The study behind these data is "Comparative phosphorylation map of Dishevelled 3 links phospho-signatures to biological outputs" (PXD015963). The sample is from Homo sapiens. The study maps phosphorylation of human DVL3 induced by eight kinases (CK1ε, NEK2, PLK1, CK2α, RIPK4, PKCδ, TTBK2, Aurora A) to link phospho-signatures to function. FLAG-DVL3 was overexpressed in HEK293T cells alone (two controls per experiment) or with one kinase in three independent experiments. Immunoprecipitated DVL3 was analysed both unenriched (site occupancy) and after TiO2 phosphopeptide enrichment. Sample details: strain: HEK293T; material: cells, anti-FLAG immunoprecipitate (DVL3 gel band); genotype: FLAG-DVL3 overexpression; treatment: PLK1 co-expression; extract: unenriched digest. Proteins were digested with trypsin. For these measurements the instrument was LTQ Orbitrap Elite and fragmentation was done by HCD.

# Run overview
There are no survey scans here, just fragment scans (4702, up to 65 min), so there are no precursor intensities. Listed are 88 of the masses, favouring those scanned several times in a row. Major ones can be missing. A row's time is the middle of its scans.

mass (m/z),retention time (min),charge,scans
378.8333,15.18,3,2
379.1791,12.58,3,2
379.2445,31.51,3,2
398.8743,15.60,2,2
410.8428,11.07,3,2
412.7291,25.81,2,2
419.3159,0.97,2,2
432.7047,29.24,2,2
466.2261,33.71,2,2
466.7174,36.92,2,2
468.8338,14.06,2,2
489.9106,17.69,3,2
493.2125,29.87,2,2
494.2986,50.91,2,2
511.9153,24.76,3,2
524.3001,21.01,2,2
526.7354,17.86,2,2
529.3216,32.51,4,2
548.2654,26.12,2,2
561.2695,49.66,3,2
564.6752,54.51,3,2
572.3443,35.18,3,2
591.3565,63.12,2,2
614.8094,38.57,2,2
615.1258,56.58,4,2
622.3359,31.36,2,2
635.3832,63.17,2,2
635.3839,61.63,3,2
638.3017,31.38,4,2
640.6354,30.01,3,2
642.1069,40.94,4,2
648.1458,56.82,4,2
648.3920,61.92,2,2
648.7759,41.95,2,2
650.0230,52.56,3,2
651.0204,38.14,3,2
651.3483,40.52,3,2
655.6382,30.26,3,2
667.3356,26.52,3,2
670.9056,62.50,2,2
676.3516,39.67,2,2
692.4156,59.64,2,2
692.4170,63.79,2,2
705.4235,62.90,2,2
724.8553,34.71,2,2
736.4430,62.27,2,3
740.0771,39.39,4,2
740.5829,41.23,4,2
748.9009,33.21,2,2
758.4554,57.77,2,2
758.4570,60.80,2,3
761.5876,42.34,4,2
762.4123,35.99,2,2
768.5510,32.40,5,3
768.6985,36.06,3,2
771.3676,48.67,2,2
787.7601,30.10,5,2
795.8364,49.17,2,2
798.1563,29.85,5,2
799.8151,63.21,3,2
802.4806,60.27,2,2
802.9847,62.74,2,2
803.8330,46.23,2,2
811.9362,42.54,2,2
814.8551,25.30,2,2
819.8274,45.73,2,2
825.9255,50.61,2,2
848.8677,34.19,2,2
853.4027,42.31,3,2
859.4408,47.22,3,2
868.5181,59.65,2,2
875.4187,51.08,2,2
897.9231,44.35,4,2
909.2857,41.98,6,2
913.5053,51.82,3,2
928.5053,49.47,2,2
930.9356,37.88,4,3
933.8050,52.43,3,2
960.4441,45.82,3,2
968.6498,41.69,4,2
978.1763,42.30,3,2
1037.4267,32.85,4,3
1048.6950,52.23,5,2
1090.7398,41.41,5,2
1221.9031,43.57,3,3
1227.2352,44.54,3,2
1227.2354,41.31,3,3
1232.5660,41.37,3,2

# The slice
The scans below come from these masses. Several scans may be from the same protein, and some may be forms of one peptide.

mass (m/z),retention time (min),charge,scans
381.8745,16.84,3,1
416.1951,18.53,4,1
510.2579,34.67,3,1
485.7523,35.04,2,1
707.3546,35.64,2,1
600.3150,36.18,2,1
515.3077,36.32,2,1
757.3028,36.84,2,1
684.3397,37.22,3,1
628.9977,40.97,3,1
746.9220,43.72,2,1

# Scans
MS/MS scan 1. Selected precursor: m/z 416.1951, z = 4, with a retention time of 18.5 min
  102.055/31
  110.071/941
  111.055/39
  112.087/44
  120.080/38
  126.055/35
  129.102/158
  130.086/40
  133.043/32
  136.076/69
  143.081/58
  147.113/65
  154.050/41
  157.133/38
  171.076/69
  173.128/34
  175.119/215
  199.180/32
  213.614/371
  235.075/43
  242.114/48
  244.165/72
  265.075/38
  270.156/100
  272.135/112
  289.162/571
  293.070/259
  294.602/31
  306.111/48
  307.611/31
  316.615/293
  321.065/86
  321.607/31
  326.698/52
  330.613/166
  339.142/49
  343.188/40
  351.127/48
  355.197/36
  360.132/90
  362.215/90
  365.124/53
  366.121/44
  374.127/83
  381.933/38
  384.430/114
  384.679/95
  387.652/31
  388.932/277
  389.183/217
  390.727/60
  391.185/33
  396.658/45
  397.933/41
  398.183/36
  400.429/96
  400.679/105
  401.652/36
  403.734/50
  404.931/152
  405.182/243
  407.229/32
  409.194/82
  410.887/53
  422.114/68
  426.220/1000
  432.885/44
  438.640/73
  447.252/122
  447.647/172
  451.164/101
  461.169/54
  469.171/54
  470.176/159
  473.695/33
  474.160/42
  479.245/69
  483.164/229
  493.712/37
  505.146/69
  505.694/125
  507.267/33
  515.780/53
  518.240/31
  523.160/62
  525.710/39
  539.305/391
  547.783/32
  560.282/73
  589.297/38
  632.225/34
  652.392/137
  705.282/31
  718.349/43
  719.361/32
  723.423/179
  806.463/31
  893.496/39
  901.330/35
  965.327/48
Fragment matches:
y1 +R: 175.119
y2 +N: 289.162
y3 +H: 426.220
y3^2: 213.614
y4 +I: 539.305
y4^2: 270.156
y5 +L: 652.392
y5^2: 326.698
y6 +A: 723.423
y6^2: 362.215
y8^2 +SM[+15.9949]: 479.245
y9^2 +H: 547.783
y11^3 +TT: 432.885
b2 +C[+125.0477]H: 366.121
b5 +TTH: 705.282
b6^2 +S: 396.658
b7^2 +M[+15.9949]: 470.176
b8^2 +A: 505.694
y2-NH3: 272.135
y3-NH3: 409.194
y7-CH4SO: 806.463
y8-CH4SO: 893.496
y8-CH4SO^2: 447.252
y9-CH4SO^2: 515.780
y10-H2O^2: 589.297
b6-H2O^2: 387.652
b7-H2O^2: 461.169
internal-SM[+15.9949]: 235.075
internal-SM[+15.9949]A: 306.111
imm. H: 110.071
imm. R-NH3: 112.087
First choice: C[+125.0477]HTTHSM[+15.9949]ALIHNR [90%]

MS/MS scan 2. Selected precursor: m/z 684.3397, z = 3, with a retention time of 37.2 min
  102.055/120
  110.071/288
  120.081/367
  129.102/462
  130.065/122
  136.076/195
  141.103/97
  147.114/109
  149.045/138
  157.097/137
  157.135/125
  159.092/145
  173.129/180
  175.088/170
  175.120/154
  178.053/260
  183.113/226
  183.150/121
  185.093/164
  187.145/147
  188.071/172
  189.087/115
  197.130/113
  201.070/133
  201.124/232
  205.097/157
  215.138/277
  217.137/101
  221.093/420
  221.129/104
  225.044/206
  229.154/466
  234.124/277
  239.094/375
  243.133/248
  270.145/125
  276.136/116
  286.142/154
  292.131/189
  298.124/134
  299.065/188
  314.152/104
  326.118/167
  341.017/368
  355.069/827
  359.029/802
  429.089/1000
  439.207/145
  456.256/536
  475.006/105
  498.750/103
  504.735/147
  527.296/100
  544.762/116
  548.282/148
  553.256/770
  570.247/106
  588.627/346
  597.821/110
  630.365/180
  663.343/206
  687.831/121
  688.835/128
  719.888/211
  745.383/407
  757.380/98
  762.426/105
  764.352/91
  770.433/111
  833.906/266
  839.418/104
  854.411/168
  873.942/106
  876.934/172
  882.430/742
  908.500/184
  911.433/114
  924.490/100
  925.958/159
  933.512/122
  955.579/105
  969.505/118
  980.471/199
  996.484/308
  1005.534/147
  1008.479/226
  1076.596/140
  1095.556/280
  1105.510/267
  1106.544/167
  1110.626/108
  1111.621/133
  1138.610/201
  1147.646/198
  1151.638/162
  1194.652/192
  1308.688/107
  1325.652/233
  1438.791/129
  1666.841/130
Fragment matches:
y1 +R: 175.120
y6: 630.365
y7 +D: 745.383
y8 +H: 882.430
y9 +N: 996.484
y9^2: 498.750
y10 +V: 1095.556
y10^2: 548.282
y11^2 +V: 597.821
y12 +M: 1325.652
y12^2: 663.343
y13^2 +I: 719.888
y14^2 +C[+125.0477]: 833.906
y15^3 +P: 588.627
y16^2 +S: 925.958
b2 +LS: 201.124
b2-H2O: 183.113
b3-H2O: 270.145
a2: 173.129
internal-PC[+125.0477]IM: 570.247
imm. H: 110.071
First choice: LSSPC[+125.0477]IMVVNHDASSIPR [90%]

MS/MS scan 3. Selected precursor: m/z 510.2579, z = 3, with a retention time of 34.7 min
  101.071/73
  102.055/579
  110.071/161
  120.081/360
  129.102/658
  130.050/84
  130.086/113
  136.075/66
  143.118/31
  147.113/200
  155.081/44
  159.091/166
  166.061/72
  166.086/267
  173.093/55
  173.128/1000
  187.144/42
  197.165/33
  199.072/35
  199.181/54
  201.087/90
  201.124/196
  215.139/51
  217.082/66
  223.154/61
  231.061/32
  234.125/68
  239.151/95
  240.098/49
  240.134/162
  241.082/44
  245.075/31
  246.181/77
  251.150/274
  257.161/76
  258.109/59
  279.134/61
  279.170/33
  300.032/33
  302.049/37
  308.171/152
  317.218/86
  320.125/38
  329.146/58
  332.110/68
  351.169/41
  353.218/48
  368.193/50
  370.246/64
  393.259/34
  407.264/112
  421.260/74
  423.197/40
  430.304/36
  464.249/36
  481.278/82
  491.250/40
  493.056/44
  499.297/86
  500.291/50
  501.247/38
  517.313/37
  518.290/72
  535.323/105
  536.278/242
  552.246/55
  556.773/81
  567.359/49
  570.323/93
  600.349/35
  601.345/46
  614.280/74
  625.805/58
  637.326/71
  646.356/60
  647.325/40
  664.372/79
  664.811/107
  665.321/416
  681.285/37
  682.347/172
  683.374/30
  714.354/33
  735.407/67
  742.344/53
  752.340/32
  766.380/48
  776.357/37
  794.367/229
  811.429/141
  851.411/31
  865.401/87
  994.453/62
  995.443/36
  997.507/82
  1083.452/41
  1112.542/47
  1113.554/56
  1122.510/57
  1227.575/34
Fragment matches:
y1 +F: 166.086
y2 +L: 279.170
y3 +K: 407.264
y4 +Q: 535.323
y5 +E: 664.372
y6 +A: 735.407
b2 +LH: 251.150
b3 +G: 308.171
b4 +L: 421.260
b5 +D: 536.278
b6 +E: 665.321
b7 +E: 794.367
b8 +A: 865.401
b9 +E: 994.453
b10 +Q: 1122.510
b11^2 +K: 625.805
b12^2 +L: 682.347
y4-H2O: 517.313
y4-NH3: 518.290
y5-H2O: 646.356
b7-H2O: 776.357
a2: 223.154
a4: 393.259
internal-AEQ: 329.146
internal-QKL: 370.246
internal-HGLD: 423.197
imm. Q: 101.071
imm. E: 102.055
imm. H: 110.071
imm. F: 120.081
First choice: LHGLDEEAEQKLF [99%]

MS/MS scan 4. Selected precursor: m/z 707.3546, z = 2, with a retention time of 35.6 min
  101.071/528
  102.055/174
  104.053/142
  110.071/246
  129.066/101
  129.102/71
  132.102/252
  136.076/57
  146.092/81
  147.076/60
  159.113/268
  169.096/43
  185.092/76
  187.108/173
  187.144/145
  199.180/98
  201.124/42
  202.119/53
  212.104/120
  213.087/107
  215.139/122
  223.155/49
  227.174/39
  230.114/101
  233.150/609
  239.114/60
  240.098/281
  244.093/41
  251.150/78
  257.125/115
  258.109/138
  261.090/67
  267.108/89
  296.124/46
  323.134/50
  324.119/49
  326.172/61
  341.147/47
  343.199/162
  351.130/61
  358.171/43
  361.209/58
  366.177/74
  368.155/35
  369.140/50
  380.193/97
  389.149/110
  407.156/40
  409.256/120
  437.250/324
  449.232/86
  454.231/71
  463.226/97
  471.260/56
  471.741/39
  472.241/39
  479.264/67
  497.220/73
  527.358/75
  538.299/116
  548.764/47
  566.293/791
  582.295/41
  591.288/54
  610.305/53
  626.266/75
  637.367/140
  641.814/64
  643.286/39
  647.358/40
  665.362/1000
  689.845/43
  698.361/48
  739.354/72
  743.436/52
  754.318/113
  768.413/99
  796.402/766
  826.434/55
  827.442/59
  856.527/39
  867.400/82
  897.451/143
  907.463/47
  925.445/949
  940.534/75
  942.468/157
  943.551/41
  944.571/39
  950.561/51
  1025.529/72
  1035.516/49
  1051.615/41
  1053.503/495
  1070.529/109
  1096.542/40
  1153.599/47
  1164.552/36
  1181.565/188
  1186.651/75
Fragment matches:
y1 +L: 132.102
y2 +T: 233.150
y3 +Q: 361.209
b2 +SV: 187.108
b4 +LH: 437.250
b5 +E: 566.293
b6 +V: 665.362
b7 +M: 796.402
b8 +E: 925.445
b8^2: 463.226
b9 +Q: 1053.503
b10 +Q: 1181.565
b10^2: 591.288
b11^2 +T: 641.814
y2-H2O: 215.139
y3-H2O: 343.199
y4-H2O: 471.260
y4-NH3: 472.241
y9-H2O^2: 548.764
b2-H2O: 169.096
a2: 159.113
a4: 409.256
a5: 538.299
a6: 637.367
a7: 768.413
a8: 897.451
internal-QT-CO: 202.119
internal-QT-H2O: 212.104
internal-LH-CO: 223.155
internal-QT: 230.114
internal-HE-CO: 239.114
internal-EQ-H2O: 240.098
internal-LH: 251.150
internal-QQ: 257.125
internal-EQ: 258.109
internal-ME: 261.090
internal-HE: 267.108
internal-QQT: 358.171
internal-HEV: 366.177
internal-LHE: 380.193
internal-MEQ: 389.149
internal-VLHE: 479.264
internal-HEVM: 497.220
imm. Q: 101.071
imm. E: 102.055
imm. M: 104.053
imm. H: 110.071
First choice: SVLHEVMEQQTL [99%]

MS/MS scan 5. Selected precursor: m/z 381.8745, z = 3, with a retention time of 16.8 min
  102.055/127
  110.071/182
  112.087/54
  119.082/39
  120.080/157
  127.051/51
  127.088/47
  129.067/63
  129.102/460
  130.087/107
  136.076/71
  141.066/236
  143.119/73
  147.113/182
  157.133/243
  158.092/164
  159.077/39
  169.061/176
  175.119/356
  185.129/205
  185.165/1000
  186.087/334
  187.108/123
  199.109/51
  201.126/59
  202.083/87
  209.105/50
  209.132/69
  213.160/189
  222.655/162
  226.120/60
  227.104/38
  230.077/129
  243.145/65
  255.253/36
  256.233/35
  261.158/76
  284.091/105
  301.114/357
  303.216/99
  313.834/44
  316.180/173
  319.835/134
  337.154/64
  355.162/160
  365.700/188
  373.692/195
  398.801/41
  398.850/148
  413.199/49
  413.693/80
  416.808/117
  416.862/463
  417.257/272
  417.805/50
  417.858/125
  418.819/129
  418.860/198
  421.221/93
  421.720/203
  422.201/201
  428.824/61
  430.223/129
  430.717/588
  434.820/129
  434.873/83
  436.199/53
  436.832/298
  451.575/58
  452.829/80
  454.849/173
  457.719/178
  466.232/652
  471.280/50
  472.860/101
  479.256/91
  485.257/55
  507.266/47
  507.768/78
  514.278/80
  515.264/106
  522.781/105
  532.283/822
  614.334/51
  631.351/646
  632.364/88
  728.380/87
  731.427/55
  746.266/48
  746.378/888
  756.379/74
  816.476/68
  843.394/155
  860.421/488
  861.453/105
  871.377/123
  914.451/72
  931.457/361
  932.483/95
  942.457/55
Fragment matches:
y1 +R: 175.119
y2 +K: 303.216
y3 +N: 417.257
y3^2: 209.132
y4 +D: 532.283
y5 +V: 631.351
y5^2: 316.180
y6 +D: 746.378
y6^2: 373.692
y7 +N: 860.421
y7^2: 430.717
y8 +A: 931.457
y8^2: 466.232
y9^2 +I: 522.781
b2 +VI: 213.160
b9^2: 485.257
y1-NH3: 158.092
y4-H2O: 514.278
y7-NH3: 843.394
y7-NH3^2: 422.201
y8-NH3^2: 457.719
a2: 185.165
internal-IA-CO: 157.133
internal-IA: 185.129
internal-AN: 186.087
internal-ND-CO: 202.083
internal-ND: 230.077
internal-NK: 243.145
internal-AND: 301.114
imm. R-NH3: 112.087
First choice: VIANDVDNKR [99%]

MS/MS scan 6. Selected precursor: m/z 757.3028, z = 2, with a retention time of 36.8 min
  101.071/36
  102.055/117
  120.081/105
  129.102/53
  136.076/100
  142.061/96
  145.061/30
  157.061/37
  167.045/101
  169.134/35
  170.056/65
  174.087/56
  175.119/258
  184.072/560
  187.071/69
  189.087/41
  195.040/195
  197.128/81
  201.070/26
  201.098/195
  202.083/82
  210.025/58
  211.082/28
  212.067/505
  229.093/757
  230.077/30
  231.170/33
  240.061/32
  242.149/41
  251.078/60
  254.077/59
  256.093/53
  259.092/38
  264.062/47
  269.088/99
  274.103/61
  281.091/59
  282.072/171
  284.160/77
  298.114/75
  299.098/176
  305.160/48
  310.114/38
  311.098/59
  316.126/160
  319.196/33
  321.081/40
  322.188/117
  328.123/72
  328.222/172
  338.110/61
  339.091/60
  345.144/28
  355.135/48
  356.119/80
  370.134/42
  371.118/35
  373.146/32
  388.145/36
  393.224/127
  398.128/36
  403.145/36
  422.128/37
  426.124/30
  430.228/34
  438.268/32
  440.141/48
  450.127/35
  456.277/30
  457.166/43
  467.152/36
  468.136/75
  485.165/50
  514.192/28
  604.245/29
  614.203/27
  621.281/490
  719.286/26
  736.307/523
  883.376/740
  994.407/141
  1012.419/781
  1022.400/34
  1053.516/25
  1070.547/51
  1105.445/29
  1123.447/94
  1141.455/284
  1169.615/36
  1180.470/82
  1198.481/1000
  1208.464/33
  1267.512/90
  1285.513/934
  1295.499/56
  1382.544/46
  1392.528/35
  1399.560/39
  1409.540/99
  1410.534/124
Fragment matches:
y1 +R: 175.119
y2 +F: 322.188
y3 +A: 393.224
y4 +C[+125.0477]: 621.281
y5 +D: 736.307
y6 +F: 883.376
y7 +E: 1012.419
y8 +E: 1141.455
y9 +G: 1198.481
y10 +S: 1285.513
y11 +N: 1399.560
b2 +NN: 229.093
b3 +S: 316.126
b4 +G: 373.146
y2-NH3: 305.160
y5-NH3: 719.286
y7-H2O: 994.407
y8-H2O: 1123.447
y9-H2O: 1180.470
y10-H2O: 1267.512
b2-H2O: 211.082
b2-NH3: 212.067
b3-H2O: 298.114
b3-NH3: 299.098
b4-H2O: 355.135
b4-NH3: 356.119
b5-NH3: 485.165
b6-NH3: 614.203
a2: 201.098
internal-SG: 145.061
internal-NS-CO: 174.087
internal-NS-H2O: 184.072
internal-GE: 187.071
internal-NS: 202.083
internal-SGE-H2O: 256.093
internal-EE: 259.092
internal-SGE: 274.103
internal-NSGE: 388.145
internal-SGEE: 403.145
imm. E: 102.055
imm. F: 120.081
First choice: NNSGEEFDC[+125.0477]AFR [90%]

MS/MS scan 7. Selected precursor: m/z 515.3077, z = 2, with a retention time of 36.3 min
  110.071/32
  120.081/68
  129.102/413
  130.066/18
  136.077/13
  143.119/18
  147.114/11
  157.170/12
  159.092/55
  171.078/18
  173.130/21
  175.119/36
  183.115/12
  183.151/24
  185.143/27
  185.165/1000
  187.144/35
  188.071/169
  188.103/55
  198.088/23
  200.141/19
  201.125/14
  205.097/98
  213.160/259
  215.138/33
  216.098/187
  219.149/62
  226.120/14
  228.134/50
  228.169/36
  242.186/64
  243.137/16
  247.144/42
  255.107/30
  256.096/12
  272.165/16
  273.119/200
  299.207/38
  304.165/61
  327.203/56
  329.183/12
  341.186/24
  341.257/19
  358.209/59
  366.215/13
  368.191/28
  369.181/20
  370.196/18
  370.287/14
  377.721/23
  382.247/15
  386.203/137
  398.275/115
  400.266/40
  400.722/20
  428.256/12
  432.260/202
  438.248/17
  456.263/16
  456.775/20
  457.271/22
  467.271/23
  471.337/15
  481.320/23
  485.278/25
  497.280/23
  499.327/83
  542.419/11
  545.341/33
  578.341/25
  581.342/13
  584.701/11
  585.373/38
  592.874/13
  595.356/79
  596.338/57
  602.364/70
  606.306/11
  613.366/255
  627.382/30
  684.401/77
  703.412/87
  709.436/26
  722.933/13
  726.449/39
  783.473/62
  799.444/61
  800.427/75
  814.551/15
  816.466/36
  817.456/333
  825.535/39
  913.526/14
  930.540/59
Fragment matches:
y1 +W: 205.097
y2 +V: 304.165
y3 +K: 432.260
y4 +I: 545.341
y5 +G: 602.364
y6 +T: 703.412
y7 +N: 817.456
y8 +I: 930.540
b2 +VI: 213.160
b3 +N: 327.203
b7: 726.449
y7-H2O: 799.444
y7-NH3: 800.427
y7-NH3^2: 400.722
a2: 185.165
a3: 299.207
internal-NT-CO: 188.103
internal-NT-H2O: 198.088
internal-IN-CO: 200.141
internal-NT: 216.098
internal-IN: 228.134
internal-KV: 228.169
internal-IK: 242.186
internal-NTG-H2O: 255.107
internal-NTG: 273.119
internal-INT: 329.183
internal-IKV: 341.257
internal-INTG: 386.203
internal-GIKV: 398.275
imm. W: 159.092
First choice: VINTGIKVW [99%]

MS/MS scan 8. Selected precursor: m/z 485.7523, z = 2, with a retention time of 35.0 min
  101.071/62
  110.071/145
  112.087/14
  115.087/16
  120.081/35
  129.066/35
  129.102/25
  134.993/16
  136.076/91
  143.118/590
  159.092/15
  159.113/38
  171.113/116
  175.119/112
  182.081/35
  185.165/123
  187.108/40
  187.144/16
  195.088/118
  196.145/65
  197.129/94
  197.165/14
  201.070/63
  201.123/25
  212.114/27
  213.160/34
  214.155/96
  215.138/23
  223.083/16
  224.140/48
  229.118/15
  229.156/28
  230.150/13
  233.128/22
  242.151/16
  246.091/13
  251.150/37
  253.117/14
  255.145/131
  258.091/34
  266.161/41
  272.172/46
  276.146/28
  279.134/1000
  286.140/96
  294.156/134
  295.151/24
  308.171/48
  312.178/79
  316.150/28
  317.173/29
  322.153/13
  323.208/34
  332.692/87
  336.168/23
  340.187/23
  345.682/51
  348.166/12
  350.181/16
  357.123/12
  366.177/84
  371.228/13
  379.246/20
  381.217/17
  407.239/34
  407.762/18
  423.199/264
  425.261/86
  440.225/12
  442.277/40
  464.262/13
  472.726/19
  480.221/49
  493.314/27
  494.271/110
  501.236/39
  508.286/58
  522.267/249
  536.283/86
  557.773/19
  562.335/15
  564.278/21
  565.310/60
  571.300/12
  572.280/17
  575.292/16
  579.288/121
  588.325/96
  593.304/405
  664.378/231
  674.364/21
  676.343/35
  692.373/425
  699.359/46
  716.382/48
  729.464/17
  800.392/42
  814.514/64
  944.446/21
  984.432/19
Fragment matches:
y1 +Y: 182.081
y2 +P: 279.134
y5 +HGV: 572.280
y7 +DI: 800.392
b2 +GI: 171.113
b3 +D: 286.140
b5 +IH: 536.283
b6 +G: 593.304
b7 +V: 692.373
b4-H2O: 381.217
b6-H2O: 575.292
b7-H2O: 674.364
a2: 143.118
a5: 508.286
a6: 565.310
a7: 664.378
internal-HG: 195.088
internal-VP: 197.129
internal-ID-CO: 201.123
internal-ID: 229.118
internal-IH: 251.150
internal-HGV: 294.156
internal-IHG: 308.171
internal-DIH: 366.177
internal-IHGV: 407.239
internal-DIHG: 423.199
imm. H: 110.071
imm. Y: 136.076
First choice: GIDIHGVPY [99%]

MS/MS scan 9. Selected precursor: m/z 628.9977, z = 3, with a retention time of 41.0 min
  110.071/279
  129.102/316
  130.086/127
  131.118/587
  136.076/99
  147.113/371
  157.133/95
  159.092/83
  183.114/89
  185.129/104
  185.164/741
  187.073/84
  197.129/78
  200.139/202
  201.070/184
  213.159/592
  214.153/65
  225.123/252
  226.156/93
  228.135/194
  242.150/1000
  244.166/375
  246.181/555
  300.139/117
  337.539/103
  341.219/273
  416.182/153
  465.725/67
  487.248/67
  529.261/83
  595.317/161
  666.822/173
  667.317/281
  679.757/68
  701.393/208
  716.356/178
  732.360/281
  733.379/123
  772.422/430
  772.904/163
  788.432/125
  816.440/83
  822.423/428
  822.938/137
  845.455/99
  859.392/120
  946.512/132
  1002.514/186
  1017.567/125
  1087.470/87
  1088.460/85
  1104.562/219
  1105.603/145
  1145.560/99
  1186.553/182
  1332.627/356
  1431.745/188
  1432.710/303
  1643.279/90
Fragment matches:
y1 +K: 147.113
y2 +V: 246.181
y5 +SFD: 595.317
y6 +H: 732.360
y7 +L: 845.455
y8 +T: 946.512
y10 +SA: 1104.562
y11 +C[+125.0477]: 1332.627
y11^2: 666.822
y12^2 +V: 716.356
y13^2 +I: 772.904
y14^2 +V: 822.423
b2 +LQ: 242.150
b3 +V: 341.219
y1-H2O: 129.102
y1-NH3: 130.086
b2-NH3: 225.123
a2: 214.153
internal-VI-CO: 185.164
internal-QV-CO: 200.139
internal-VI: 213.159
internal-QV: 228.135
imm. H: 110.071
y11^2 M+1: 667.317
First choice: LQVIVC[+125.0477]SATLHSFDVK [90%]

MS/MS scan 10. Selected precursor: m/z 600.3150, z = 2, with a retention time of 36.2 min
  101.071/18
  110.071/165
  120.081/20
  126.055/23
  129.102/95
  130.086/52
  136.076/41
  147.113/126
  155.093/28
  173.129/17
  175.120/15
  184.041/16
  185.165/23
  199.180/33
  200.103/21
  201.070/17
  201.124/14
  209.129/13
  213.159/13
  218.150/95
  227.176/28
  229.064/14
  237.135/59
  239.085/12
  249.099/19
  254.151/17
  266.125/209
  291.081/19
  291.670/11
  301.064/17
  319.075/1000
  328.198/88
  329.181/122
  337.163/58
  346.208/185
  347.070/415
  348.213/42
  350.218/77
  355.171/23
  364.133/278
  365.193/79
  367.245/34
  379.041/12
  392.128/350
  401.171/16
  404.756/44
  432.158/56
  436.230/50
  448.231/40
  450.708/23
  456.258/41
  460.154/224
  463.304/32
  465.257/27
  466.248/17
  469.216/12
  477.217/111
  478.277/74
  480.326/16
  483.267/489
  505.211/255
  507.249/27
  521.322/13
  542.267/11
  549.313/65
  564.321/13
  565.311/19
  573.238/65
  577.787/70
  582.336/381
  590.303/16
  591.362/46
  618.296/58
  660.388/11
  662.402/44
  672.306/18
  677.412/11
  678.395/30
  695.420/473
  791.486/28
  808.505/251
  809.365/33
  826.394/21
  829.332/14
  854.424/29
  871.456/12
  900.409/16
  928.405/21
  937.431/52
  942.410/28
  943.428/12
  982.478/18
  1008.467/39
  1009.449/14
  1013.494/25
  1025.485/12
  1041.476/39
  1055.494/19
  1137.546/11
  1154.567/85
Fragment matches:
y1 +K: 147.113
y2 +A: 218.150
y3 +Q: 346.208
y4 +H: 483.267
y5 +V: 582.336
y5^2: 291.670
y6 +L: 695.420
y6^2: 348.213
y7 +L: 808.505
y7^2: 404.756
b2 +C[+125.0477]Y: 392.128
b3 +L: 505.211
b4 +L: 618.296
b6 +VH: 854.424
b7 +Q: 982.478
y1-H2O: 129.102
y1-NH3: 130.086
y2-NH3: 201.124
y3-H2O: 328.198
y3-NH3: 329.181
y4-H2O: 465.257
y5-NH3: 565.311
y6-NH3: 678.395
a1: 201.070
a2: 364.133
a3: 477.217
a4: 590.303
internal-LV-CO: 185.165
internal-LL-CO: 199.180
internal-QA: 200.103
internal-LV: 213.159
internal-LL: 227.176
internal-VH: 237.135
internal-HQ: 266.125
internal-HQA: 337.163
internal-LVH: 350.218
internal-VHQ: 365.193
internal-VHQA: 436.230
internal-LLVH: 463.304
internal-LVHQ: 478.277
imm. Q: 101.071
imm. H: 110.071
imm. Y: 136.076
First choice: C[+125.0477]YLLVHQAK [90%]

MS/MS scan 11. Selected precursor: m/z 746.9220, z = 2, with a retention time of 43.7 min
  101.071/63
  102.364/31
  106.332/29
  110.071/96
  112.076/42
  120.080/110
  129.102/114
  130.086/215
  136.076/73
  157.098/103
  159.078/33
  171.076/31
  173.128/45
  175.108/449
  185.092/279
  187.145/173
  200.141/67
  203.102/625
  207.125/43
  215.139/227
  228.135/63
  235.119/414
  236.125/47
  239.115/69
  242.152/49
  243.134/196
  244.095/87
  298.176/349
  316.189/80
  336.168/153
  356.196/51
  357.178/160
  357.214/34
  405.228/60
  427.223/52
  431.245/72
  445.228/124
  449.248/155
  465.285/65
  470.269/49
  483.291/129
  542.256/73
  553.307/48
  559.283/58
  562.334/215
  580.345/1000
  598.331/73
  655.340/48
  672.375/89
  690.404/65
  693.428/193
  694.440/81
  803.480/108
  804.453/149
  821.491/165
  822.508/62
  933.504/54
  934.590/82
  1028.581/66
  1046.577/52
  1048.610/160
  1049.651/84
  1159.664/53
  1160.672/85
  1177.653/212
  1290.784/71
Fragment matches:
y4: 483.291
y5 +P: 580.345
y6 +L: 693.428
y7 +Q: 821.491
y9 +NI: 1048.610
y10 +E: 1177.653
b2 +TT: 203.102
b3 +I: 316.189
b4 +E: 445.228
y4-H2O: 465.285
y5-H2O: 562.334
y7-H2O: 803.480
y7-NH3: 804.453
b2-H2O: 185.092
b3-H2O: 298.176
b4-H2O: 427.223
b12-H2O^2: 672.375
a2: 175.108
internal-TI-CO: 187.145
internal-NI-CO: 200.141
internal-PH-CO: 207.125
internal-TI: 215.139
internal-NI: 228.135
internal-PH: 235.119
internal-HT: 239.115
internal-IQ: 242.152
internal-IE: 243.134
internal-EN: 244.095
internal-PHT: 336.168
internal-IEN: 357.178
internal-LPHT: 449.248
imm. Q: 101.071
imm. H: 110.071
First choice: TTIENIQLPHTLL [99%]

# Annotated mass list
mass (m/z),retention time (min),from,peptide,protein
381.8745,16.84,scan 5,VIANDVDNKR,NSUN2
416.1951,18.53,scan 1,C[+125.0477]HTTHSM[+15.9949]ALIHNR,MCM4
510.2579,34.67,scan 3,LHGLDEEAEQKLF,MCM4
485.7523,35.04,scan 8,GIDIHGVPY,DDX1
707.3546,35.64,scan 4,SVLHEVMEQQTL,MCM4
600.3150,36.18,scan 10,C[+125.0477]YLLVHQAK,NSUN2
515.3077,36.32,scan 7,VINTGIKVW,NSUN2
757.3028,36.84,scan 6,NNSGEEFDC[+125.0477]AFR,NSUN2
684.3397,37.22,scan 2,LSSPC[+125.0477]IMVVNHDASSIPR,NSUN2
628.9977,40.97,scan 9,LQVIVC[+125.0477]SATLHSFDVK,DDX1
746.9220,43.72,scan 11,TTIENIQLPHTLL,MCM4

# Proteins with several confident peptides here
- Scans 1, 3, 4 and 11: 4 peptides of DNA replication licensing factor MCM4 (MCM4, P33991). These scans cover residues 331-343, 429-441, 585-596 and 629-641 of its 863 residues.
- Scans 2, 5, 6, 7 and 10: 5 peptides of RNA cytosine C(5)-methyltransferase NSUN2 (NSUN2, Q08J23). These scans cover residues 211-229, 231-248, 580-588 and 591-602 of its 767 residues.
- Scans 8 and 9: 2 peptides of ATP-dependent RNA helicase DDX1 (DDX1, Q92499). These scans cover residues 401-416 and 578-586 of its 740 residues.